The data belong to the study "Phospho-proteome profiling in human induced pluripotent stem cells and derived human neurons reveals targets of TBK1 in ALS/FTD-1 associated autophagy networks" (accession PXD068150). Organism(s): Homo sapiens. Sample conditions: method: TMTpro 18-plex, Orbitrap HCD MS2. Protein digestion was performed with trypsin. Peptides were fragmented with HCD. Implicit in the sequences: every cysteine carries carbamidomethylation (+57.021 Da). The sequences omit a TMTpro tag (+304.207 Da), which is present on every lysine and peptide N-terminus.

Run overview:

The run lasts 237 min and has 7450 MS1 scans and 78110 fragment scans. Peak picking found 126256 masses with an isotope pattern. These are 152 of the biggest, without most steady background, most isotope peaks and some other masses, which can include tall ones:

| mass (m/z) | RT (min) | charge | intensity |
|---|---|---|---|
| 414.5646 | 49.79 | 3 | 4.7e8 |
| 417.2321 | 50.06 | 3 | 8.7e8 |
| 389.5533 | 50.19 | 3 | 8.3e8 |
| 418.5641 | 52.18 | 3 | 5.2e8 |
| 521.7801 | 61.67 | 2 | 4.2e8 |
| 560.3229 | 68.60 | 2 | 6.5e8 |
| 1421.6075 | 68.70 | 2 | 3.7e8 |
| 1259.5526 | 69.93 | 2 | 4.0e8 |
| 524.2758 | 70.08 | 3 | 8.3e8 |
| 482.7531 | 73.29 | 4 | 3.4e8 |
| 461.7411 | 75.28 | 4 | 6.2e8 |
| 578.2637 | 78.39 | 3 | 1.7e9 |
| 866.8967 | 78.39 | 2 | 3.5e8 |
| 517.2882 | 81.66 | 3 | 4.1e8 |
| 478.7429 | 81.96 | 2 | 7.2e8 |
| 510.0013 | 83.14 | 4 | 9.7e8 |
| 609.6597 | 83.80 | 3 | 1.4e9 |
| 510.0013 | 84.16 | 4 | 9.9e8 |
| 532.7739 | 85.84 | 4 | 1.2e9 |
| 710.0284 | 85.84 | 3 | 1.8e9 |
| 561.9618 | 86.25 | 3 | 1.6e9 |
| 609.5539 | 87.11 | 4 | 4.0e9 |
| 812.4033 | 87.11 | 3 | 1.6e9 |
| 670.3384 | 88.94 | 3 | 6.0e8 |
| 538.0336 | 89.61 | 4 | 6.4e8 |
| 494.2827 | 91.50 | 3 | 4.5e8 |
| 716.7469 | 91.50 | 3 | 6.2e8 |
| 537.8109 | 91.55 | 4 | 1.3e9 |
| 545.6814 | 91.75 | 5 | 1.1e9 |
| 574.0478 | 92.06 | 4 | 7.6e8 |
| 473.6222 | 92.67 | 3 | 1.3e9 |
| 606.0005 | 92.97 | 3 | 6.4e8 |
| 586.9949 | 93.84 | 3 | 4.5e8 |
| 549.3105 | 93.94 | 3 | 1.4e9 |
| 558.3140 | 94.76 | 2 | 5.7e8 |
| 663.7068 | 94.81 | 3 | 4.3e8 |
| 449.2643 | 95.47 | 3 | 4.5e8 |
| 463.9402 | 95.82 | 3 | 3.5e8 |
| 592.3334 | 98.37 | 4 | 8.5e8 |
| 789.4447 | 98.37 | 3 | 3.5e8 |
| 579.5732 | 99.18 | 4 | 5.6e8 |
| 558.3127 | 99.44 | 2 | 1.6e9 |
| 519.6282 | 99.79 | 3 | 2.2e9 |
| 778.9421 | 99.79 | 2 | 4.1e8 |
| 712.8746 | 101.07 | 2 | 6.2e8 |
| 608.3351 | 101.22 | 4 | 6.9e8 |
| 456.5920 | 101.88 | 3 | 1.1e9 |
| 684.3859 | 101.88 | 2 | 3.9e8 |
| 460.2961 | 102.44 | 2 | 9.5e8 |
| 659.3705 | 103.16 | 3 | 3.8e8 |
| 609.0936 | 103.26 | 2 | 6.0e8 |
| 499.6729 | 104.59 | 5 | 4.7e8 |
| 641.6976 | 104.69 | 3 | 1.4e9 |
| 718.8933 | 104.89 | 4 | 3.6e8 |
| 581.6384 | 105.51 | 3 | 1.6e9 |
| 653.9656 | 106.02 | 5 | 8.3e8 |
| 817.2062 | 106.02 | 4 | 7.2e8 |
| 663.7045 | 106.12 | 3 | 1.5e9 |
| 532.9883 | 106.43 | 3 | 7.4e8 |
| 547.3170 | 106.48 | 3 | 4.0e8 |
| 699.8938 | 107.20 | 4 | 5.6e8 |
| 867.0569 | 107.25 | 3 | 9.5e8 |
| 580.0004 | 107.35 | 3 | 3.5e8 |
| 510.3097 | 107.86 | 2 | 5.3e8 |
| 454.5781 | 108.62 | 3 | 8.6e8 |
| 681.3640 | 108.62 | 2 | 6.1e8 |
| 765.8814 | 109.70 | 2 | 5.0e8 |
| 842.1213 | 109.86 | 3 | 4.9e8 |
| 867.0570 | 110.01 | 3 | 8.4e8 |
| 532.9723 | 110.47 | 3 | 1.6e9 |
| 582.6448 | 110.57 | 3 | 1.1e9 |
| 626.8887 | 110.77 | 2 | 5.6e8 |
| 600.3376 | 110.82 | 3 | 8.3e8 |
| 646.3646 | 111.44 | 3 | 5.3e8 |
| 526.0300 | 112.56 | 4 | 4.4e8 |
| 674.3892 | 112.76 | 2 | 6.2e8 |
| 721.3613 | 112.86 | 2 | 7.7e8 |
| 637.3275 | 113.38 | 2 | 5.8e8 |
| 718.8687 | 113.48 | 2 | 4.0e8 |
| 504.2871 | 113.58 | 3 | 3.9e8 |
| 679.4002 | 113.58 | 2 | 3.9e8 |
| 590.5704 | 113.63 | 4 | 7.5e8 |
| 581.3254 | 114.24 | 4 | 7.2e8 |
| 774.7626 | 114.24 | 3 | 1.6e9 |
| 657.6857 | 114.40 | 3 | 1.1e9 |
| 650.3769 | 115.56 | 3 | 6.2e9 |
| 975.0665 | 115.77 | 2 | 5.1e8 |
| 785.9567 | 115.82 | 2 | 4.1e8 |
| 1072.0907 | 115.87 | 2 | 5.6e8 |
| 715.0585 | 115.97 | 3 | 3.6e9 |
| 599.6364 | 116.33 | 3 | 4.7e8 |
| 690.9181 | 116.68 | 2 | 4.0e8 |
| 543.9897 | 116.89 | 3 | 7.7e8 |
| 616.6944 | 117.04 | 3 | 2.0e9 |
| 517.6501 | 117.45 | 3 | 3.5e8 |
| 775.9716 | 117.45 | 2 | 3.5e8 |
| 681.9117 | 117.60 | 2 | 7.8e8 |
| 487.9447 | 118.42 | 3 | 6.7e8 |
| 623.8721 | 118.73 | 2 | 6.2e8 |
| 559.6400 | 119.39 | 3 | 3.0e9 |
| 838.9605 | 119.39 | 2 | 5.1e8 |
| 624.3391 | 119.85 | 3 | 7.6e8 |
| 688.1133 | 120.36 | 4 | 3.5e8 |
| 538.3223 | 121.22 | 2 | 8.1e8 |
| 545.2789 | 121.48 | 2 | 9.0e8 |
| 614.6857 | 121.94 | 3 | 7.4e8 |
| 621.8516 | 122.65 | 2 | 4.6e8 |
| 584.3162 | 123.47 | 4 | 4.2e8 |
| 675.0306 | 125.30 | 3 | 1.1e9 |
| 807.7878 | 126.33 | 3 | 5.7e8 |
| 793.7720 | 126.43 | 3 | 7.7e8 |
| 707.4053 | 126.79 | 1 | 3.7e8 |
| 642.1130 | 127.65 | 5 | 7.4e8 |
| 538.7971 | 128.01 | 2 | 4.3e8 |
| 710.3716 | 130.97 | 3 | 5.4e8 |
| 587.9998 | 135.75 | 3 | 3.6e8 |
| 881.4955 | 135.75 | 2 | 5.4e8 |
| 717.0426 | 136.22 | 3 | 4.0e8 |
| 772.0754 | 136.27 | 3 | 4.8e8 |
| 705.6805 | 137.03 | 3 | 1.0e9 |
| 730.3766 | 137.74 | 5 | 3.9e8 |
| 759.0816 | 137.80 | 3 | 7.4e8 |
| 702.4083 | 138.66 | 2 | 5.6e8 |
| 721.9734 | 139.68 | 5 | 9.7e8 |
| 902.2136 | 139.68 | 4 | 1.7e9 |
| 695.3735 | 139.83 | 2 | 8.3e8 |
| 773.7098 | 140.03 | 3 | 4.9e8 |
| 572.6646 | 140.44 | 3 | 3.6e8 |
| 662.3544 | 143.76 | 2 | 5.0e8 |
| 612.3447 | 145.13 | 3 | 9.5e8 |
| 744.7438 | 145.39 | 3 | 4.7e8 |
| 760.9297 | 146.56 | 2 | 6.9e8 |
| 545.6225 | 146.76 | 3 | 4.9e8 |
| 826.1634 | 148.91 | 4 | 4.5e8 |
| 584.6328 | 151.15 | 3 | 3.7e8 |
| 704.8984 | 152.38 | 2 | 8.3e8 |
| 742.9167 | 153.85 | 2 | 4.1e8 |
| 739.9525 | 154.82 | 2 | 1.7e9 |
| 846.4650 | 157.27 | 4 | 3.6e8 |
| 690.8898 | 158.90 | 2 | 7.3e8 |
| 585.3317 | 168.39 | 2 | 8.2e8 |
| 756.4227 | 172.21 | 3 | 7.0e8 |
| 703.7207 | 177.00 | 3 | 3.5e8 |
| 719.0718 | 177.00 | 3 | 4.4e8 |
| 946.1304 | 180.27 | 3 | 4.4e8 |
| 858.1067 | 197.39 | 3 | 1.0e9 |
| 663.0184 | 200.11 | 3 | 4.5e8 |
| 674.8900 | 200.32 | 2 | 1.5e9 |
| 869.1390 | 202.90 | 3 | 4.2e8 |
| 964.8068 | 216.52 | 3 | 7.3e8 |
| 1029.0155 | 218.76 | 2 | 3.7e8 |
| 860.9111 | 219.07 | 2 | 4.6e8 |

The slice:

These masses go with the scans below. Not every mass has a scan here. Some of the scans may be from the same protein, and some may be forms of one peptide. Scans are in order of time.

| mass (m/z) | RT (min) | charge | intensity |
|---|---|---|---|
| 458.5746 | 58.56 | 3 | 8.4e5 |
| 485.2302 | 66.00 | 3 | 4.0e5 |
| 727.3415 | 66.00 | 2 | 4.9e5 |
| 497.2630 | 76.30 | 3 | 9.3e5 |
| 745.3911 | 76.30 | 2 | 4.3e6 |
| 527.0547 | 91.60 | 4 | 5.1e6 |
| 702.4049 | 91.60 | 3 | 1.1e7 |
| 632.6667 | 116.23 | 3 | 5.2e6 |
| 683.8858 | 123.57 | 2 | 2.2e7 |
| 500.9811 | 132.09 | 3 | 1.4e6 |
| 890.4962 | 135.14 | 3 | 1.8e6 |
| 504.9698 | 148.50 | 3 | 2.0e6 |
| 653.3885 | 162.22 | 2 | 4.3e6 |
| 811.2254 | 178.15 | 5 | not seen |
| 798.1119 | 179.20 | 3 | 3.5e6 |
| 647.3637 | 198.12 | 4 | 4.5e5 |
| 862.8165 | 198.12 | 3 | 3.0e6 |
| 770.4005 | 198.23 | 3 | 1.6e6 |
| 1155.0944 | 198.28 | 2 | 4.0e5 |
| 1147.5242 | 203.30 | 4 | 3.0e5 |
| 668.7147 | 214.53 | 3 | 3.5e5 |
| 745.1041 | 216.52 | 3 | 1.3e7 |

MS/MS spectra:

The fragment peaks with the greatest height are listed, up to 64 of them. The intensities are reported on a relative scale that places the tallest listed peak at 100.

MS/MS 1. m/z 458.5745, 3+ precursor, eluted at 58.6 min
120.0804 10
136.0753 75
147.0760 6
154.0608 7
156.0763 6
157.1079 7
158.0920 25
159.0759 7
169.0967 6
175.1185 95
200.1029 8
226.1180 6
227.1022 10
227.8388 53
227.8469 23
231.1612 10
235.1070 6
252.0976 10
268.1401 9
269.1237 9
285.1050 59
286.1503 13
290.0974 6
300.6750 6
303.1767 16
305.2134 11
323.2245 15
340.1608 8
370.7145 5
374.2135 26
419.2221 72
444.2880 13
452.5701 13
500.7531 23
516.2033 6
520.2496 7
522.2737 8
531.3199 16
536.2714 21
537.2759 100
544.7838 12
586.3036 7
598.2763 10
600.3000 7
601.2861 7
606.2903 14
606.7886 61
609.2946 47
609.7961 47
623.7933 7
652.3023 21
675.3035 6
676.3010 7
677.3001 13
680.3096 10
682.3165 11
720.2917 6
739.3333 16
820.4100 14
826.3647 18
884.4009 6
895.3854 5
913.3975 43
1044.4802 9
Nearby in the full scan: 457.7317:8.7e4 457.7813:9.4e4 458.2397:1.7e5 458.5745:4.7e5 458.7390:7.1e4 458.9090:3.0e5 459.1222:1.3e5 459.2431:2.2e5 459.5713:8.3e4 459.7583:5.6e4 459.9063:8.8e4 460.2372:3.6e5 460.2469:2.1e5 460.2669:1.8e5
Proposed sequence: RSSSDYAQR
Match probability: 0.99
Labelled peaks: 136.08 -> imm. Y | 157.11 -> y1-H2O | 158.09 -> y1-NH3 | 175.12 -> y1 | 200.10 -> internal-AQ | 231.16 -> b1^2 | 235.11 -> internal-YA | 286.15 -> y2-NH3 | 290.10 -> internal-SSD | 303.18 -> y2 | 305.21 -> tag ion | 374.21 -> y3 | 419.22 -> b5^2 | 452.57 -> p-H2O^3 | 500.75 -> b6^2 | 520.25 -> y4-NH3 | 531.32 -> b2-NH3 | 536.27 -> b7^2 | 537.28 -> y4 | 600.30 -> b8^2 | 652.30 -> y5 | 739.33 -> y6 | 820.41 -> b5-NH3 | 826.36 -> y7 | 895.39 -> y8-H2O | 913.40 -> y8

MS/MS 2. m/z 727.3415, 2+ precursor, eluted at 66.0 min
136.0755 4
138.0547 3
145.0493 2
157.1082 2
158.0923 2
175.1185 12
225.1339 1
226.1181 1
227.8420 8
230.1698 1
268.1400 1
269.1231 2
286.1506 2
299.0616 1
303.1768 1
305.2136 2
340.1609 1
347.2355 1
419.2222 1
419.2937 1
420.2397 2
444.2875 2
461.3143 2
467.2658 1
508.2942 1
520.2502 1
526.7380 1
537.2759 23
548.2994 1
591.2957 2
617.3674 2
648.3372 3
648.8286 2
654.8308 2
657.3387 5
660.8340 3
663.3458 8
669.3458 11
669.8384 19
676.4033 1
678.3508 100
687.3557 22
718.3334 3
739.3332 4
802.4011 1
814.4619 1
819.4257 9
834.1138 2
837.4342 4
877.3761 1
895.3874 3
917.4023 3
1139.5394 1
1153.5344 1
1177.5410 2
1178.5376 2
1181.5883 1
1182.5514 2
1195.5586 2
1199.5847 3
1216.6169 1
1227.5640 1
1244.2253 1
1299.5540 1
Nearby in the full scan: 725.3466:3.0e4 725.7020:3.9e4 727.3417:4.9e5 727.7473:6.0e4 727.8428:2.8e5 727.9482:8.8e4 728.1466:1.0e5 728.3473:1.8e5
Relative to scan 1, the neutral mass is about 79.97 Da heavier. The peaks in common include scan 1's y1, y2, y4 and y6.
Proposed sequence: RSS[Phospho]SDYAQR
Match probability: 0.55
Other candidates: RS[Phospho]SSDYAQR (0.40)
The doubt is over which residue is modified.
Labelled peaks under the best match: 136.08 -> imm. Y | 157.11 -> y1-H2O | 158.09 -> y1-NH3 | 175.12 -> y1 | 286.15 -> y2-NH3 | 303.18 -> y2 | 305.21 -> tag ion | 461.31 -> b1 | 520.25 -> y4-NH3 | 537.28 -> y4 | 591.30 -> b8-H3PO4^2 | 617.37 -> b3-H3PO4 | 678.35 -> p-H3PO4^2 | 687.36 -> a3 | 718.33 -> p-H2O^2 | 739.33 -> y6 | 819.43 -> b5-H3PO4 | 895.39 -> y8-H3PO4 | 917.40 -> b5 | 1181.59 -> b8-H3PO4

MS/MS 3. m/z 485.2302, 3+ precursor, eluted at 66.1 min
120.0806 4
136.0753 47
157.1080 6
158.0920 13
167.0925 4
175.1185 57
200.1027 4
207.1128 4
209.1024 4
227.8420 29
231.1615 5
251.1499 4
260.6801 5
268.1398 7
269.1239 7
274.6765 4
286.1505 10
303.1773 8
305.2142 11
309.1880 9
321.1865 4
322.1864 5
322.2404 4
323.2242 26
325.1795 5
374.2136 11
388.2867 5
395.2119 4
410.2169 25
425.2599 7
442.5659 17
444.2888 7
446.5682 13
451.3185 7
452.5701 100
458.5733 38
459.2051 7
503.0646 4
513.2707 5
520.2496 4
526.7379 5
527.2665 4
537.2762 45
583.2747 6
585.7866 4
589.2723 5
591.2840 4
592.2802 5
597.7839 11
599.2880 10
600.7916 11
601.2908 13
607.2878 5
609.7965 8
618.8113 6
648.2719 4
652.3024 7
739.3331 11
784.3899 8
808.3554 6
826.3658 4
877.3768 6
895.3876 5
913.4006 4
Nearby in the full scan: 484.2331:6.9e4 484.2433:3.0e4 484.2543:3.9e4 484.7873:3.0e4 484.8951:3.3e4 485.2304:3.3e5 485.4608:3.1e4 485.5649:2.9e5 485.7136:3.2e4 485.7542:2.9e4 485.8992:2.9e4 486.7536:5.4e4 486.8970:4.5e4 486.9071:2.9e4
Relative to scan 1, this peptide measures about 79.97 Da heavier. Shared peaks include that scan's b1^2, y1, y2, y3, y4, y5 and y6. Shifted by that mass, divided by the ion's charge: scan 1's b5^2 to 459.21.
Proposed sequence: RSS[Phospho]SDYAQR
Match probability: 0.75
Other candidates: RS[Phospho]SSDYAQR (0.25)
The doubt is over which residue is modified.
Labelled peaks under the best match: 136.08 -> imm. Y | 157.11 -> y1-H2O | 158.09 -> y1-NH3 | 175.12 -> y1 | 200.10 -> internal-AQ | 231.16 -> b1^2 | 274.68 -> b2^2 | 286.15 -> y2-NH3 | 303.18 -> y2 | 305.21 -> tag ion | 309.19 -> b3-H3PO4^2 | 374.21 -> y3 | 410.22 -> b5-H3PO4^2 | 452.57 -> p-H3PO4^3 | 459.21 -> b5^2 | 520.25 -> y4-NH3 | 527.27 -> b7-H3PO4^2 | 537.28 -> y4 | 652.30 -> y5 | 739.33 -> y6 | 808.36 -> y7-H3PO4 | 895.39 -> y8-H3PO4

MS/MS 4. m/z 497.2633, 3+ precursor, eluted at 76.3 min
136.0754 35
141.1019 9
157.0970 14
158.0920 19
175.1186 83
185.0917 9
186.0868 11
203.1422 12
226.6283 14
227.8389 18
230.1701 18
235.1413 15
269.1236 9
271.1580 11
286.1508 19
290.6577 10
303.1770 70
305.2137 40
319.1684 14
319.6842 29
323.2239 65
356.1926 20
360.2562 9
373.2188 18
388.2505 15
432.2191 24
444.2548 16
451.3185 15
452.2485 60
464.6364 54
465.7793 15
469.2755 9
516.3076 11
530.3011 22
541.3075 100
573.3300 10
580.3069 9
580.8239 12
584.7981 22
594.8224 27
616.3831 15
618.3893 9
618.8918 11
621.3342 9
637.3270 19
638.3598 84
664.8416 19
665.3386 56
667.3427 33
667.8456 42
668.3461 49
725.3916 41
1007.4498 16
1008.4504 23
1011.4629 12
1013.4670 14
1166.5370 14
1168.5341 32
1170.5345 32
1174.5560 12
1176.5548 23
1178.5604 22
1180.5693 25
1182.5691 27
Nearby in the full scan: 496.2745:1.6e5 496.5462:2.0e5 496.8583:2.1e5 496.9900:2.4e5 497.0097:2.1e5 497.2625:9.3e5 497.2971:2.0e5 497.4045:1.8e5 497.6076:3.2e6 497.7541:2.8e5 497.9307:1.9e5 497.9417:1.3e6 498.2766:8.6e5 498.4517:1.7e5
Proposed sequence: M[Oxidation]QGQSPPAPTR
Match probability: 0.99
Labelled peaks: 158.09 -> y1-NH3 | 175.12 -> y1 | 271.16 -> y5^2 | 305.21 -> tag ion | 319.68 -> y6^2 | 356.19 -> y3-NH3 | 373.22 -> y3 | 444.25 -> y4 | 452.25 -> b1 | 516.31 -> b2-CH4SO | 541.31 -> y5 | 573.33 -> b3-CH4SO | 580.31 -> b2 | 621.33 -> y6-NH3 | 637.33 -> b3 | 638.36 -> y6 | 725.39 -> y7

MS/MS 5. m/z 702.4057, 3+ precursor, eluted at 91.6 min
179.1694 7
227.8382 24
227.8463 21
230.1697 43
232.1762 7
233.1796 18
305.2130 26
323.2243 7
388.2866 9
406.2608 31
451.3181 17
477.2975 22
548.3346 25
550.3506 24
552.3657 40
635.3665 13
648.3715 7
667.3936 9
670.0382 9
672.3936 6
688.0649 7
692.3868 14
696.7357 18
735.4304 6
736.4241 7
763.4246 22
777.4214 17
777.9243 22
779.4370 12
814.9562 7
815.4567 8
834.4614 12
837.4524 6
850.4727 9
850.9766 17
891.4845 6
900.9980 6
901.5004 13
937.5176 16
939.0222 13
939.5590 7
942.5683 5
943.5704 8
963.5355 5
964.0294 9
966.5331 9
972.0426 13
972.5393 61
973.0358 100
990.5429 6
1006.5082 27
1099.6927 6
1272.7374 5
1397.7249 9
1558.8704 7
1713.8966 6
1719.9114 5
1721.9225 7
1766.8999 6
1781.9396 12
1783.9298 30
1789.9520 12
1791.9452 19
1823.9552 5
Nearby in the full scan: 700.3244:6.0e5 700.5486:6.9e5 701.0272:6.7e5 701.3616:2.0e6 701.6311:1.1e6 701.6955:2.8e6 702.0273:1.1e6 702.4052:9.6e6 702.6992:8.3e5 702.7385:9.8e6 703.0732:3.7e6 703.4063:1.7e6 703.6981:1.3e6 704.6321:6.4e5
Proposed sequence: TAASGAAGDKDTK
Match probability: 0.99
Labelled peaks: 305.21 -> tag ion | 406.26 -> b1 | 451.32 -> y1 | 477.30 -> b2 | 548.33 -> b3 | 550.35 -> y4^2 | 552.37 -> y2 | 635.37 -> b4 | 667.39 -> y3 | 692.39 -> b5 | 735.43 -> a6 | 763.42 -> b6 | 777.42 -> b11^2 | 777.92 -> b11^2 isotope | 779.44 -> y10^2 | 814.96 -> y11^2 | 815.46 -> y11^2 isotope | 834.46 -> b7 | 850.47 -> y12^2 | 850.98 -> y12^2 isotope | 891.48 -> b8 | 1006.51 -> b9 | 1099.69 -> y4

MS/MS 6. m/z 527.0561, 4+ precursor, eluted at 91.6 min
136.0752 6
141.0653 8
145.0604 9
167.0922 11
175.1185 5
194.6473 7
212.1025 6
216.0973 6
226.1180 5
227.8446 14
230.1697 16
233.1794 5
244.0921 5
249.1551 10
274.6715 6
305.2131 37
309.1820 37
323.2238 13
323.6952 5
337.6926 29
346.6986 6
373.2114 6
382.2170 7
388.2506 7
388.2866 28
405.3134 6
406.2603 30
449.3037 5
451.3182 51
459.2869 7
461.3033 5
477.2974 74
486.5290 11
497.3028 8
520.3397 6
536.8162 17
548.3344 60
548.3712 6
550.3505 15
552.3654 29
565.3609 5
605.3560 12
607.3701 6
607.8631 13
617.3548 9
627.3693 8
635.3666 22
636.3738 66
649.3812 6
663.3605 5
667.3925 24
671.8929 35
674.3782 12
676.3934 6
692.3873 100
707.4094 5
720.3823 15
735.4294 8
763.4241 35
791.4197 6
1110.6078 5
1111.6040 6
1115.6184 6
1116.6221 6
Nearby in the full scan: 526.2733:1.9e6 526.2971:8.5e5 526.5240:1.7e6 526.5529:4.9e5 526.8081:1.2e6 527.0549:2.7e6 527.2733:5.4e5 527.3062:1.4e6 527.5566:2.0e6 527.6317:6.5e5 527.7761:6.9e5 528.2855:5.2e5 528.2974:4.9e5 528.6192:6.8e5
The same neutral mass as scan 5, in a different charge state and at about the same time. Shared peaks include that scan's b3, b4, b5, b6, y1, y2, y3 and y4^2.
Proposed sequence: TAASGAAGDKDTK
Match probability: 0.99
Labelled peaks: 145.06 -> internal-SG | 216.10 -> internal-ASG | 244.09 -> internal-AGD | 305.21 -> tag ion | 406.26 -> b1 | 449.30 -> a2 | 451.32 -> y1 | 459.29 -> b2-H2O | 477.30 -> b2 | 520.34 -> a3 | 548.33 -> b3 | 550.35 -> y4^2 | 552.37 -> y2 | 605.36 -> internal-GDK | 607.37 -> a4 | 607.86 -> y5^2 | 617.35 -> b4-H2O | 627.37 -> y6-H2O^2 | 635.37 -> b4 | 636.37 -> y6^2 | 649.38 -> y3-H2O | 663.36 -> internal-DKD | 667.39 -> y3 | 671.89 -> y7^2 | 674.38 -> b5-H2O | 676.39 -> internal-AGDK | 692.39 -> b5 | 707.41 -> y8^2 | 720.38 -> internal-GDKD | 735.43 -> a6 | 763.42 -> b6

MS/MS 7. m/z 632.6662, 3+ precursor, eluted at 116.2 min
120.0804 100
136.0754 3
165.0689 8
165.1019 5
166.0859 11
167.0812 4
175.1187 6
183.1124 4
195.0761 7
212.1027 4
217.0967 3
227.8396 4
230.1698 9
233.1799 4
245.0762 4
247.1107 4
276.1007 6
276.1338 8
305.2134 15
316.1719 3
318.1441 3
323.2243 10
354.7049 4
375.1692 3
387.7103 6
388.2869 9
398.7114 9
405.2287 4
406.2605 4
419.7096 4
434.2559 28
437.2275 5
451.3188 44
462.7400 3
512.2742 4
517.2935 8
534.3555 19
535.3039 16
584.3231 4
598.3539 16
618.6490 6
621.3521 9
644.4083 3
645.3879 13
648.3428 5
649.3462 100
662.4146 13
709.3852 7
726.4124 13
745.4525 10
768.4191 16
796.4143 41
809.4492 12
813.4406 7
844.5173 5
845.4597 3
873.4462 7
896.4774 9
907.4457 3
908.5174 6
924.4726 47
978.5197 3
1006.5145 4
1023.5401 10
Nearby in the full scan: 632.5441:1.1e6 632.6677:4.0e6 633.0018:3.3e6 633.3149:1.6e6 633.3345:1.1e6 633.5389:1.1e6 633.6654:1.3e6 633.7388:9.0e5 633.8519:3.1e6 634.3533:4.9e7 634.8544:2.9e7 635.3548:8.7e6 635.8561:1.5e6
Proposed sequence: ETNFQVM[Oxidation]QM[Oxidation]K
Match probability: 0.99
Labelled peaks: 120.08 -> imm. F | 247.11 -> internal-VM[Oxidation] | 276.10 -> internal-M[Oxidation]Q | 276.13 -> internal-FQ | 305.21 -> tag ion | 375.17 -> internal-QVM[Oxidation] | 405.23 -> y4-CH4SO^2 | 406.26 -> a1 | 434.26 -> b1 | 437.23 -> y4^2 | 451.32 -> y1 | 517.29 -> b2-H2O | 534.36 -> y2-CH4SO | 535.30 -> b2 | 598.35 -> y2 | 621.35 -> a3 | 649.35 -> b3 | 662.41 -> y3-CH4SO | 709.39 -> y3-NH3 | 726.41 -> y3 | 768.42 -> a4 | 796.41 -> b4 | 809.45 -> y4-CH4SO | 873.45 -> y4 | 896.48 -> a5 | 907.45 -> b5-NH3 | 908.52 -> y5-CH4SO | 924.47 -> b5 | 1006.51 -> b6-NH3 | 1023.54 -> b6

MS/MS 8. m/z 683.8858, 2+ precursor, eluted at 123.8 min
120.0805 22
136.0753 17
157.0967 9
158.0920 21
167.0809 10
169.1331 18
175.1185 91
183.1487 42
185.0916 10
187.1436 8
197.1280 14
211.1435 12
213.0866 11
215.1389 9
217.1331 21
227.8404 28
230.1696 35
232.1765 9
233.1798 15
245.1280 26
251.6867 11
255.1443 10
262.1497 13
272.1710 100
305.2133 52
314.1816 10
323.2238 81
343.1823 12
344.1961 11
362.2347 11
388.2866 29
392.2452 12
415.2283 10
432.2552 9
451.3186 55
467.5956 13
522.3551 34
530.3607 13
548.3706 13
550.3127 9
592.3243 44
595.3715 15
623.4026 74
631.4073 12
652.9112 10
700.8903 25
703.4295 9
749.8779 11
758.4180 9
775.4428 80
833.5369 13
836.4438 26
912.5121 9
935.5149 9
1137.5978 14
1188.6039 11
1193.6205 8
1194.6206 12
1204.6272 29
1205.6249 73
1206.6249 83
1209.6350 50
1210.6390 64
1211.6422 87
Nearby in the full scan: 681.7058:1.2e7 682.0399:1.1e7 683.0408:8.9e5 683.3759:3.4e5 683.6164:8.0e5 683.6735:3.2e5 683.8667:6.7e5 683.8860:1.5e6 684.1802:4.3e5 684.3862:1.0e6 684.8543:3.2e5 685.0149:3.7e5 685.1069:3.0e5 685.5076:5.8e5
Proposed sequence: GTEPFVTGVR
Match probability: 0.99
Labelled peaks: 120.08 -> imm. F | 158.09 -> y1-NH3 | 175.12 -> y1 | 305.21 -> tag ion | 314.18 -> y3-NH3 | 362.23 -> b1 | 415.23 -> y4-NH3 | 432.26 -> y4 | 592.32 -> b3 | 758.42 -> y7-NH3 | 775.44 -> y7 | 836.44 -> b5 | 935.51 -> b6

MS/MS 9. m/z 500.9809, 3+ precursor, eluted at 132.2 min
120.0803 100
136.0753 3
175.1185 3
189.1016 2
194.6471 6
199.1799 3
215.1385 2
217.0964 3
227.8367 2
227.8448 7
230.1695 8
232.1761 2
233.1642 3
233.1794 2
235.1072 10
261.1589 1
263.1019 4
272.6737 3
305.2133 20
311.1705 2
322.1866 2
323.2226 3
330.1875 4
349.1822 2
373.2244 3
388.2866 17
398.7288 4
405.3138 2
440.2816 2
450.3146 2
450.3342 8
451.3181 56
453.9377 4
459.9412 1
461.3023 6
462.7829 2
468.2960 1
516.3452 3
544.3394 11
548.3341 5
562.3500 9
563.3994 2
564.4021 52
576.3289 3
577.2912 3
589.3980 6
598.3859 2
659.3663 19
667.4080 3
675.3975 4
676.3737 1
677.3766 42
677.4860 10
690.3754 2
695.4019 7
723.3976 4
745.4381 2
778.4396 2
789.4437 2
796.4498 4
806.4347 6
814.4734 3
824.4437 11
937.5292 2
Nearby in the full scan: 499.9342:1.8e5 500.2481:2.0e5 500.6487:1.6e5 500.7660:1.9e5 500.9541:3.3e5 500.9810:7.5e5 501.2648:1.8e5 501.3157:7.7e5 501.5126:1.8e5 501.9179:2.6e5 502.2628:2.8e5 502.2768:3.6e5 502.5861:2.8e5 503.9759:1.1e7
Proposed sequence: SIGDFILK
Match probability: 0.45
Other candidates: SIGDIFLK (0.30)
These differ by one swap of neighbours.
Labelled peaks under the best match: 120.08 -> imm. F | 233.16 -> internal-FI-CO | 235.11 -> internal-DF-CO | 261.16 -> internal-FI | 263.10 -> internal-DF | 305.21 -> tag ion | 451.32 -> y1 | 544.34 -> b3-H2O | 562.35 -> b3 | 564.40 -> y2 | 659.37 -> b4-H2O | 677.38 -> b4 | 677.49 -> y3 | 796.45 -> a5 | 806.43 -> b5-H2O | 824.44 -> b5 | 937.53 -> b6

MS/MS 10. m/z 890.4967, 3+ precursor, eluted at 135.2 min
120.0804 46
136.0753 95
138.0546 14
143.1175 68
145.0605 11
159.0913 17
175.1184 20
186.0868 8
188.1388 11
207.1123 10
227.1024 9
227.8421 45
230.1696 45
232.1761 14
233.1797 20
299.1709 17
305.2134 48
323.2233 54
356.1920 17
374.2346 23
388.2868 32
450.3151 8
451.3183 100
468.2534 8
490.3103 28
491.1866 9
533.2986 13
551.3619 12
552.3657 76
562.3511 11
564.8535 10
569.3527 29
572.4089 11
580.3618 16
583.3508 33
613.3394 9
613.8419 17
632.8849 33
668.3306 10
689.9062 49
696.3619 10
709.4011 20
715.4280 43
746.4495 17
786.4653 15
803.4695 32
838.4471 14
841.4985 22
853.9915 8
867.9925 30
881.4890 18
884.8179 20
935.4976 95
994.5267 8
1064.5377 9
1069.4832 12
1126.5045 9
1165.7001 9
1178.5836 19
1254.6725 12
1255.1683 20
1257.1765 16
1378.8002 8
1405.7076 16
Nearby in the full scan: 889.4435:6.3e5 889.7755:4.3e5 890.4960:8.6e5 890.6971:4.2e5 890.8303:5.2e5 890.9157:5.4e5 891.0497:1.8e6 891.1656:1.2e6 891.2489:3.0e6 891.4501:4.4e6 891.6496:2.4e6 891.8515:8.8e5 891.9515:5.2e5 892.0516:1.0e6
Proposed sequence: KNQWVNLNEPEEEK
Match probability: 0.99
Labelled peaks: 159.09 -> imm. W | 305.21 -> tag ion | 451.32 -> y1 | 468.25 -> y5^2 | 490.31 -> b3^2 | 562.35 -> y2-H2O | 580.36 -> y2 | 583.35 -> b4^2 | 632.88 -> b5^2 | 689.91 -> b6^2 | 709.40 -> y3 | 746.45 -> b7^2 | 803.47 -> b8^2 | 838.45 -> y4 | 867.99 -> b9^2 | 884.82 -> p-NH3^3 | 935.50 -> y5 | 1064.54 -> y6 | 1165.70 -> b4 | 1178.58 -> y7 | 1378.80 -> b6 | 1405.71 -> y9

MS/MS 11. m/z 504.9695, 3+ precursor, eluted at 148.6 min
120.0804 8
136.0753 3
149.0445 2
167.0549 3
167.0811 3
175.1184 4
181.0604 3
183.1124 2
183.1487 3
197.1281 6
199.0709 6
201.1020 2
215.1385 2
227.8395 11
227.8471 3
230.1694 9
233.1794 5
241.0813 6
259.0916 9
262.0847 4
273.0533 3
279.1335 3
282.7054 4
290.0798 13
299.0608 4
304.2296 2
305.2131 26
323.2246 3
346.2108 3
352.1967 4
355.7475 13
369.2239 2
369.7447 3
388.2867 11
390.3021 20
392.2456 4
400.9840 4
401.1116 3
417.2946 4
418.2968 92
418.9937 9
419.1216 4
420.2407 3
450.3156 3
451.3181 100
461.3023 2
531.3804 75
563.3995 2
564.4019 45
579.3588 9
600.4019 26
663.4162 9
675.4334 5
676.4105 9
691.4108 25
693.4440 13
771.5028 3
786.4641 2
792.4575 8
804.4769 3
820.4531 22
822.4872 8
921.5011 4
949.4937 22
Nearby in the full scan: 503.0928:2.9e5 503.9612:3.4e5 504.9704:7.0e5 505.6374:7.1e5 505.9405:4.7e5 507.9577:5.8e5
Proposed sequence: LLCEELK
Match probability: 0.50
Other candidates: LICEELK (0.50)
Leucine and isoleucine cannot be told apart here.
Labelled peaks under the best match: 241.08 -> internal-EE-H2O | 259.09 -> internal-EE | 262.08 -> internal-CE-CO | 282.71 -> y2^2 | 290.08 -> internal-CE | 305.21 -> tag ion | 390.30 -> a1 | 401.11 -> internal-CEE-H2O | 418.30 -> b1 | 419.12 -> internal-CEE | 451.32 -> y1 | 531.38 -> b2 | 564.40 -> y2 | 663.42 -> a3 | 675.43 -> y3-H2O | 691.41 -> b3 | 693.44 -> y3 | 792.46 -> a4 | 804.48 -> y4-H2O | 820.45 -> b4 | 822.49 -> y4 | 921.50 -> a5 | 949.49 -> b5

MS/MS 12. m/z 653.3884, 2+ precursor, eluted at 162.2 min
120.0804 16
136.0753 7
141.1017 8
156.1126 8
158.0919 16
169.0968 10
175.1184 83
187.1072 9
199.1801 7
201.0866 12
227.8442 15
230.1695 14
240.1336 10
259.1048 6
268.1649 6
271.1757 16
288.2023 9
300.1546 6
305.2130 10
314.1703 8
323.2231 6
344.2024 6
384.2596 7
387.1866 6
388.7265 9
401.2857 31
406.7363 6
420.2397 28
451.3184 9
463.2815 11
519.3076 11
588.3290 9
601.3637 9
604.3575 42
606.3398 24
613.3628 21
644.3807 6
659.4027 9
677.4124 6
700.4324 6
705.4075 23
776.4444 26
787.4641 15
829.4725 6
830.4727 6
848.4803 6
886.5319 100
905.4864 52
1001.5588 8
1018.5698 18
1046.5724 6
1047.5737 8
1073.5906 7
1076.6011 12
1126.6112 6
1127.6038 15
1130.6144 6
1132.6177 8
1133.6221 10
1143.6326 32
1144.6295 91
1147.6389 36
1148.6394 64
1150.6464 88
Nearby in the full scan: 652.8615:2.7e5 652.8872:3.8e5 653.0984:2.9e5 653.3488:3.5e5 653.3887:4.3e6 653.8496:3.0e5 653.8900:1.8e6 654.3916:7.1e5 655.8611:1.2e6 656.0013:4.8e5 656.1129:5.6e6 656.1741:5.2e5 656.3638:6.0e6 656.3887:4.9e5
Proposed sequence: DVSVAELLR
Match probability: 0.99
Labelled peaks: 158.09 -> y1-NH3 | 169.10 -> internal-VS-H2O | 175.12 -> y1 | 187.11 -> internal-VS | 201.09 -> internal-AE | 271.18 -> y2-NH3 | 288.20 -> y2 | 300.15 -> internal-VAE | 305.21 -> tag ion | 314.17 -> internal-AEL | 384.26 -> y3-NH3 | 387.19 -> internal-SVAE | 401.29 -> y3 | 420.24 -> b1 | 519.31 -> b2 | 588.33 -> b3-H2O | 601.36 -> y5 | 606.34 -> b3 | 644.38 -> p-H2O^2 | 677.41 -> a4 | 700.43 -> y6 | 705.41 -> b4 | 776.44 -> b5 | 787.46 -> y7 | 886.53 -> y8 | 905.49 -> b6 | 1018.57 -> b7

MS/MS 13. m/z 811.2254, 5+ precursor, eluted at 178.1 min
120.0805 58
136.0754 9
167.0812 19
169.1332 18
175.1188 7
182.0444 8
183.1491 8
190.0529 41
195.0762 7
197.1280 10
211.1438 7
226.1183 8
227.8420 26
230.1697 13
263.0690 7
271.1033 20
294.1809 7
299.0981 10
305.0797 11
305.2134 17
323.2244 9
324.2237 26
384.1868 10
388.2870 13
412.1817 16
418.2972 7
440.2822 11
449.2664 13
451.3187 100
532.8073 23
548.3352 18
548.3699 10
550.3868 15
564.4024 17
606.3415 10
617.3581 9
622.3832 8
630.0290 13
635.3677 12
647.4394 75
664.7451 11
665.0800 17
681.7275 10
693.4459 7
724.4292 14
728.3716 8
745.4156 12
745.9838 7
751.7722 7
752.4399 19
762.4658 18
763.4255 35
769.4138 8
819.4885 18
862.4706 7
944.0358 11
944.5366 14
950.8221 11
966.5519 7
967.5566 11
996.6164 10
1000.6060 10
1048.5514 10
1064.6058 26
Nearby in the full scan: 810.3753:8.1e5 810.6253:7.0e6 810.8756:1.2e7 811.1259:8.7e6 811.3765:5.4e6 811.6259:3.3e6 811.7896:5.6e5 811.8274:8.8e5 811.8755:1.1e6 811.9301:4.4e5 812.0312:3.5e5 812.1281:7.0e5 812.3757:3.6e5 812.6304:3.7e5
Proposed sequence: GSVSQPSTPS[Phospho]PPKPTGIFQTSANSSFEPVK
Match probability: 0.50
Other candidates: GSVSQPSTPSPPKPTGIFQTSANSS[Phospho]FEPVK (0.05); GSVSQPSTPSPPKPTGIFQTS[Phospho]ANSSFEPVK (0.05); GSVSQPSTPSPPKPTGIFQTSANS[Phospho]SFEPVK (0.05)
The doubt is over which residue is modified.
Labelled peaks under the best match: 120.08 -> imm. F | 305.21 -> tag ion | 324.22 -> y3^2 | 449.27 -> b2 | 451.32 -> y1 | 548.34 -> b3 | 550.39 -> y2 | 617.36 -> b4-H2O | 635.37 -> b4 | 647.44 -> y3 | 745.42 -> b5-H2O | 763.43 -> b5 | 1048.55 -> b8

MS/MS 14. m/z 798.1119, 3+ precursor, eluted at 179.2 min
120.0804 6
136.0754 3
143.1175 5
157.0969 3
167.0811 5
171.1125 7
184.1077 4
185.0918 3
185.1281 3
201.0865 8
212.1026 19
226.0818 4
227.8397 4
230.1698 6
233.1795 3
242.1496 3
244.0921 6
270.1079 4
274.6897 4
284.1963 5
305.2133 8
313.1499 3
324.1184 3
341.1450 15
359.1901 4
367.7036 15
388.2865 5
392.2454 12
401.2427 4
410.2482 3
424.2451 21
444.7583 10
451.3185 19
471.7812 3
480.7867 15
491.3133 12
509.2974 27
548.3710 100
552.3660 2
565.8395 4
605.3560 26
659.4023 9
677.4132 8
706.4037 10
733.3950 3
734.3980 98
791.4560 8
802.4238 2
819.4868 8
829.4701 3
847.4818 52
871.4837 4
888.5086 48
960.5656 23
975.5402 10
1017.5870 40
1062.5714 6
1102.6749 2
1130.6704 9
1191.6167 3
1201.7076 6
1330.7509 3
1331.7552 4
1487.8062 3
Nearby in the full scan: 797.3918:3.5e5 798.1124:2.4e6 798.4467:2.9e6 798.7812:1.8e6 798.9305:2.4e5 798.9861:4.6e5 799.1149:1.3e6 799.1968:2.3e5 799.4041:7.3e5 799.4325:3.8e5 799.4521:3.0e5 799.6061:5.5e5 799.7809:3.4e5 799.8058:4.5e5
Proposed sequence: SVNEILGLAESSPNEPK
Match probability: 0.99
Labelled peaks: 143.12 -> internal-LG-CO | 157.10 -> internal-SP-CO | 167.08 -> internal-SP-H2O | 171.11 -> internal-LG | 184.11 -> internal-PN-CO | 185.09 -> internal-SP | 185.13 -> internal-LA | 201.09 -> internal-AE | 212.10 -> internal-PN | 226.08 -> internal-NE-H2O | 242.15 -> internal-GLA | 244.09 -> internal-NE | 274.69 -> y2^2 | 284.20 -> internal-ILG | 305.21 -> tag ion | 341.15 -> internal-PNE | 392.25 -> b1 | 444.76 -> y5^2 | 451.32 -> y1 | 491.31 -> b2 | 548.37 -> y2 | 605.36 -> b3 | 659.40 -> y3-H2O | 677.41 -> y3 | 706.40 -> a4 | 734.40 -> b4 | 791.46 -> y4 | 819.49 -> a5 | 829.47 -> b5-H2O | 847.48 -> b5 | 871.48 -> y5-NH3 | 888.51 -> y5 | 960.57 -> b6 | 975.54 -> y6 | 1017.59 -> b7 | 1062.57 -> y7 | 1102.67 -> a8 | 1130.67 -> b8 | 1191.62 -> y8 | 1201.71 -> b9 | 1330.75 -> b10 | 1331.76 -> b10 isotope

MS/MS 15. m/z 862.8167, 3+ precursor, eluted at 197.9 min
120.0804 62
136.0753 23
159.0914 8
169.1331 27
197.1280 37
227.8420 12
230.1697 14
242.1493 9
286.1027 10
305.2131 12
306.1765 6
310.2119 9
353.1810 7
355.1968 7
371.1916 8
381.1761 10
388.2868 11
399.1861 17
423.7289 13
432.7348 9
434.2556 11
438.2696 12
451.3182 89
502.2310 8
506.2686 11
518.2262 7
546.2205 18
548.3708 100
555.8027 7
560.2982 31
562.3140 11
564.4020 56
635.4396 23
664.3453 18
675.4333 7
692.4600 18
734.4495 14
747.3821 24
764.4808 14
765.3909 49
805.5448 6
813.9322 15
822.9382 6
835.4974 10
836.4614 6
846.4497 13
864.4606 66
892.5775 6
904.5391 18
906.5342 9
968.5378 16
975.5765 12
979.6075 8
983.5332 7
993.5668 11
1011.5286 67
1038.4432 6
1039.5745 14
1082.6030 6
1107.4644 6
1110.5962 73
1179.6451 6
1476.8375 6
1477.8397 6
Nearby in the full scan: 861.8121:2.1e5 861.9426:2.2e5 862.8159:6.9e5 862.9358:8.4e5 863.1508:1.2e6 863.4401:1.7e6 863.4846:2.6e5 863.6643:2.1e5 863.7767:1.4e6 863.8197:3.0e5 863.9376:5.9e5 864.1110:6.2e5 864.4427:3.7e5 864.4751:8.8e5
Proposed sequence: ETETVFVPVIQAGM[Oxidation]EALK
Match probability: 0.99
Labelled peaks: 120.08 -> imm. F | 169.13 -> internal-VP-CO | 197.13 -> internal-VP | 242.15 -> internal-IQ | 305.21 -> tag ion | 310.21 -> internal-PVI | 434.26 -> b1 | 438.27 -> internal-PVIQ | 451.32 -> y1 | 564.40 -> y2 | 635.44 -> y3 | 664.35 -> b3 | 747.38 -> b4-H2O | 764.48 -> y4 | 765.39 -> b4 | 836.46 -> a5 | 846.45 -> b5-H2O | 864.46 -> b5 | 904.54 -> y6-CH4SO | 968.54 -> y6 | 975.58 -> y7-CH4SO | 983.53 -> a6 | 1011.53 -> b6 | 1039.57 -> y7 | 1082.60 -> a7 | 1110.60 -> b7 | 1476.84 -> y11 | 1477.84 -> y11 isotope

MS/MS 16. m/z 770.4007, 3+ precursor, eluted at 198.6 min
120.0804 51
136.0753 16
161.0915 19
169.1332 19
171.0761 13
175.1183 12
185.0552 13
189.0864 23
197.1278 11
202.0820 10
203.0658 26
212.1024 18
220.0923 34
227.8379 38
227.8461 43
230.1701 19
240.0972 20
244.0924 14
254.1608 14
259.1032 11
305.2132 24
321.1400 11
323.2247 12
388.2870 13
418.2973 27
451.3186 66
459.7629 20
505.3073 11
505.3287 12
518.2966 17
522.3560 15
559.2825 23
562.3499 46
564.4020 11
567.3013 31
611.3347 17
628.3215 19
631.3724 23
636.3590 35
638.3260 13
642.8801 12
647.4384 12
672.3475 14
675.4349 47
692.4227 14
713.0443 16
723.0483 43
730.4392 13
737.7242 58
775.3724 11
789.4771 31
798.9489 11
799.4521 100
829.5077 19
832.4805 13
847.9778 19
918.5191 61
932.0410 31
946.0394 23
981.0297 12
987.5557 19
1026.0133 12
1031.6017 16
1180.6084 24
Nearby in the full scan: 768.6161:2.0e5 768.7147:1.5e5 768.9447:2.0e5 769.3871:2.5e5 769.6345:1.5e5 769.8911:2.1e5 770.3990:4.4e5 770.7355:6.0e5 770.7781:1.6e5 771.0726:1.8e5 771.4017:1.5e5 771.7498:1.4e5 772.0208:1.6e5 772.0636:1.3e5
Proposed sequence: LSGINEIPRPFS[Phospho]PPVTSN
Match probability: 0.99
Labelled peaks: 120.08 -> imm. F | 202.08 -> y2-H2O | 203.07 -> y2-NH3 | 220.09 -> y2 | 305.21 -> tag ion | 321.14 -> y3 | 418.30 -> b1 | 505.33 -> b2 | 562.35 -> b3 | 642.88 -> b9^2 | 647.44 -> a4 | 675.43 -> b4 | 789.48 -> b5 | 799.45 -> b12-H3PO4^2 | 847.98 -> b13-H3PO4^2 | 918.52 -> b6 | 946.04 -> b15-H3PO4^2 | 1031.60 -> b7 | 1180.61 -> y11-H3PO4

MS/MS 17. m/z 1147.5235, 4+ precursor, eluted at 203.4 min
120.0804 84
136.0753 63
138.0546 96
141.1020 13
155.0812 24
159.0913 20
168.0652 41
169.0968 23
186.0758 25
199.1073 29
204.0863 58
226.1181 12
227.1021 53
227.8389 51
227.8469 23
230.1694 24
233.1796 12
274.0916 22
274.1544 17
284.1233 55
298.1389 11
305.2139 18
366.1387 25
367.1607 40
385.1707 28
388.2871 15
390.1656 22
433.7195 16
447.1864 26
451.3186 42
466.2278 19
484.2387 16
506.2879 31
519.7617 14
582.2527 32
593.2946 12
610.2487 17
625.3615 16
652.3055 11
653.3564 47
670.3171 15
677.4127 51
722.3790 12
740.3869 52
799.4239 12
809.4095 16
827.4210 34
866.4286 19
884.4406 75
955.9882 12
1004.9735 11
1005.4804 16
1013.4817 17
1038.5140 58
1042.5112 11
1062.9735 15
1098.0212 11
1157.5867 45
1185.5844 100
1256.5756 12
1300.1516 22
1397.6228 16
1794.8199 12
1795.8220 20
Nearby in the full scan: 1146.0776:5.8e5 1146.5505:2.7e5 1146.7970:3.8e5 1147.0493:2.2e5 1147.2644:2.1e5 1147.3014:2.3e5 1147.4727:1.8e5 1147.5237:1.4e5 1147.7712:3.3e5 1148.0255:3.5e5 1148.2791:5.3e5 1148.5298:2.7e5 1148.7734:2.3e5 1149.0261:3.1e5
Proposed sequence: SNFSSGPGFPEYGYPADTVWPAM[Oxidation]EQVS[Phospho]SRPTS[Phospho]PEK
Match probability: 0.45
Other candidates: SNFSSGPGFPEYGYPADTVWPAM[Oxidation]EQVSS[Phospho]RPTS[Phospho]PEK (0.30)
The doubt is over which residue is modified.
Labelled peaks under the best match: 120.08 -> imm. F | 136.08 -> imm. Y | 141.10 -> internal-PA-CO | 155.08 -> internal-GP | 159.09 -> imm. W | 169.10 -> internal-PA | 199.11 -> internal-PT | 227.10 -> internal-PE | 284.12 -> internal-PAD | 305.21 -> tag ion | 385.17 -> internal-PADT | 390.17 -> internal-PEY | 447.19 -> internal-PEYG | 451.32 -> y1 | 484.24 -> internal-PADTV | 506.29 -> b2 | 610.25 -> internal-PEYGY | 625.36 -> a3 | 653.36 -> b3 | 670.32 -> internal-PADTVW | 677.41 -> y3 | 722.38 -> b4-H2O | 740.39 -> b4 | 799.42 -> a5 | 809.41 -> b5-H2O | 827.42 -> b5 | 866.43 -> b6-H2O | 884.44 -> b6 | 1013.48 -> y15-H3PO4^2 | 1038.51 -> b8 | 1042.51 -> y6 | 1157.59 -> a9 | 1185.58 -> b9 | 1794.82 -> b14 | 1795.82 -> b14 isotope

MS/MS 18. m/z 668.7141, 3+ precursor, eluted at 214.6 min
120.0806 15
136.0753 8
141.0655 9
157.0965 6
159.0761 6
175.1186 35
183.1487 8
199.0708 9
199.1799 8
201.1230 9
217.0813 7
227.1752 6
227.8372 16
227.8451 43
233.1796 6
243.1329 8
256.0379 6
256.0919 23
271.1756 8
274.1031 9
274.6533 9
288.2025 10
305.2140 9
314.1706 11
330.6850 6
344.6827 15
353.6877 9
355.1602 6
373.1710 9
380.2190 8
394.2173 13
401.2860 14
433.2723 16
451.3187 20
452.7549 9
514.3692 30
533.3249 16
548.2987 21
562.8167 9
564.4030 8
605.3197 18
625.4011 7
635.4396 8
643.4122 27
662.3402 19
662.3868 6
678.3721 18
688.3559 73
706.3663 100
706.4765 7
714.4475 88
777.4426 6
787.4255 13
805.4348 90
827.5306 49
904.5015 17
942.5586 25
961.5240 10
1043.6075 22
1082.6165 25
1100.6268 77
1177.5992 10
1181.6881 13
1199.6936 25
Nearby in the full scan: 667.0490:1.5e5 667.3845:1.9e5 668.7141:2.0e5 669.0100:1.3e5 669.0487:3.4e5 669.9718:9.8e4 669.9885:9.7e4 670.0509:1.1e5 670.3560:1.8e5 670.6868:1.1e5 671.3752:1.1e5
Proposed sequence: QN[Deamidated]GTVVGTDIAELLLR
Match probability: 0.99
Labelled peaks: 141.07 -> internal-GT-H2O | 157.10 -> internal-VG | 159.08 -> internal-GT | 175.12 -> y1 | 199.07 -> internal-TD-H2O | 199.18 -> internal-LL-CO | 201.12 -> internal-TV | 217.08 -> internal-TD | 227.18 -> internal-LL | 243.13 -> internal-EL | 256.09 -> internal-N[Deamidated]GT-H2O | 271.18 -> y2-NH3 | 274.10 -> internal-N[Deamidated]GT | 288.20 -> y2 | 305.21 -> tag ion | 314.17 -> internal-IAE | 373.17 -> internal-N[Deamidated]GTV | 401.29 -> y3 | 433.27 -> b1 | 514.37 -> y4 | 548.30 -> b2 | 605.32 -> b3 | 625.40 -> y5-H2O | 643.41 -> y5 | 678.37 -> a4 | 688.36 -> b4-H2O | 706.37 -> b4 | 714.45 -> y6 | 777.44 -> a5 | 787.43 -> b5-H2O | 805.43 -> b5 | 827.53 -> y7 | 904.50 -> b6 | 942.56 -> y8 | 961.52 -> b7 | 1043.61 -> y9 | 1082.62 -> y10-H2O | 1100.63 -> y10 | 1177.60 -> b9 | 1181.69 -> y11-H2O | 1199.69 -> y11

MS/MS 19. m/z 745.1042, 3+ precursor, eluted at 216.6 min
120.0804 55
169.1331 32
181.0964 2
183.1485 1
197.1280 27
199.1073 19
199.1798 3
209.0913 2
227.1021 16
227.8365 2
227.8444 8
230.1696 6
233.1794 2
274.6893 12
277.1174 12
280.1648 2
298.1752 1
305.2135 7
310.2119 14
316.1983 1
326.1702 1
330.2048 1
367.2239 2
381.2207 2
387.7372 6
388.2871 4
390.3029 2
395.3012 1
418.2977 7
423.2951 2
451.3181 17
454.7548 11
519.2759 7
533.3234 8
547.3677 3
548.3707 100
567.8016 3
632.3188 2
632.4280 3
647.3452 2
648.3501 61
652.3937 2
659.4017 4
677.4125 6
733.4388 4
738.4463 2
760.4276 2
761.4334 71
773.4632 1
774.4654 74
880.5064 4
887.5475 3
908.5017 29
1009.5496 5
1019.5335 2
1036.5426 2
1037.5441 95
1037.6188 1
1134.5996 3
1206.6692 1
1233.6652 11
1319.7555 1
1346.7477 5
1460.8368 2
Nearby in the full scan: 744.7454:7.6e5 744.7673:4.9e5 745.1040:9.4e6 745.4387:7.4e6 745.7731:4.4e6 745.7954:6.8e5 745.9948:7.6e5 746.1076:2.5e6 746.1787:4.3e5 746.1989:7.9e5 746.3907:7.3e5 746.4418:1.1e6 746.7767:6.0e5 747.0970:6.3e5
Proposed sequence: LDDIFEPVLIPEPK
Match probability: 0.99
Labelled peaks: 120.08 -> imm. F | 169.13 -> internal-PV-CO | 197.13 -> internal-PV | 199.11 -> internal-EP-CO | 209.09 -> internal-EP-H2O | 227.10 -> internal-EP | 274.69 -> y2^2 | 277.12 -> internal-FE | 305.21 -> tag ion | 310.21 -> internal-PVL | 326.17 -> internal-EPV | 330.20 -> y3-H2O^2 | 387.74 -> y4^2 | 390.30 -> a1 | 418.30 -> b1 | 423.30 -> internal-PVLI | 451.32 -> y1 | 533.32 -> b2 | 548.37 -> y2 | 648.35 -> b3 | 659.40 -> y3-H2O | 677.41 -> y3 | 733.44 -> a4 | 761.43 -> b4 | 774.47 -> y4 | 880.51 -> a5 | 887.55 -> y5 | 908.50 -> b5 | 1009.55 -> a6 | 1019.53 -> b6-H2O | 1037.54 -> b6 | 1134.60 -> b7 | 1233.67 -> b8 | 1346.75 -> b9

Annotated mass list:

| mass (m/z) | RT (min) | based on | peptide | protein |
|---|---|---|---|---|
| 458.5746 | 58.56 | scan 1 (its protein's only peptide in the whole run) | RSSSDYAQR | POU5F1 (or a close relative) (rests on one peptide) |
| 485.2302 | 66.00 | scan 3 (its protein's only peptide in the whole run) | RSS[Phospho]SDYAQR (site uncertain) | POU5F1 (or a close relative) (rests on one peptide) |
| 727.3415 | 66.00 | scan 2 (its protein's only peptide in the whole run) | RSS[Phospho]SDYAQR (site uncertain) | POU5F1 (or a close relative) (rests on one peptide) |
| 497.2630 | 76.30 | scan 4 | M[Oxidation]QGQSPPAPTR | CKAP5 |
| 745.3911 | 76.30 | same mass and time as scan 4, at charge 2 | M[Oxidation]QGQSPPAPTR | CKAP5 |
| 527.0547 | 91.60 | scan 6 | TAASGAAGDKDTK | CKAP5 |
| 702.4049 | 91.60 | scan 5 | TAASGAAGDKDTK | CKAP5 |
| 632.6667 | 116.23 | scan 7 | ETNFQVM[Oxidation]QM[Oxidation]K | CKAP5 |
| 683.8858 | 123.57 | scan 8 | GTEPFVTGVR | SEC24C |
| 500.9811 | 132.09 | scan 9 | SIGDFILK (only a guess) | - |
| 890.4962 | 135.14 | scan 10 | KNQWVNLNEPEEEK | SEC16A |
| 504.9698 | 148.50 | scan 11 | LLCEELK (I or L uncertain) | SEC24C (or a close relative) |
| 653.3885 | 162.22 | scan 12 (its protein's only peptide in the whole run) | DVSVAELLR | POLR3D (rests on one peptide) |
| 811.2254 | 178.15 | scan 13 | GSVSQPSTPS[Phospho]PPKPTGIFQTSANSSFEPVK (only a guess) | SEC16A, if the peptide is right |
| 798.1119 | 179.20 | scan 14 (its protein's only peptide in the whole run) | SVNEILGLAESSPNEPK | CAAP1 (rests on one peptide) |
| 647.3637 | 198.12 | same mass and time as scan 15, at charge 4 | ETETVFVPVIQAGM[Oxidation]EALK | SEC24C |
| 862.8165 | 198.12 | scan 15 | ETETVFVPVIQAGM[Oxidation]EALK | SEC24C |
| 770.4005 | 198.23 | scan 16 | LSGINEIPRPFS[Phospho]PPVTSN | FCHO2 |
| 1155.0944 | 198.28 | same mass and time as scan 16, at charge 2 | LSGINEIPRPFS[Phospho]PPVTSN | FCHO2 |
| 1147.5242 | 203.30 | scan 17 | SNFSSGPGFPEYGYPADTVWPAM[Oxidation]EQVS[Phospho]SRPTS[Phospho]PEK (only a guess) | SEC16A, if the peptide is right |
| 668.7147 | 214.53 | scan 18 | QN[Deamidated]GTVVGTDIAELLLR | SEC16A |
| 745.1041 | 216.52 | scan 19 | LDDIFEPVLIPEPK | CKAP5 |

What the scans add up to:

- Scans 4, 5, 6, 7 and 19: 4 peptides of Cytoskeleton-associated protein 5 (CKAP5, Q14008). These scans cover residues 521-533, 652-661, 812-822 and 1510-1523 of its 2032 residues.
- Scans 8, 11 and 15: 3 peptides of Protein transport protein Sec24C (SEC24C, P53992). These scans cover residues 341-350, 522-528 and 614-631 of its 1094 residues. 1 of the peptides could also come from a close relative.
- Scans 10 and 18: 2 peptides of Protein transport protein Sec16A (SEC16A, O15027). These scans cover residues 1547-1562 and 2137-2150 of its 2357 residues. Scans 13 and 17 may belong here too.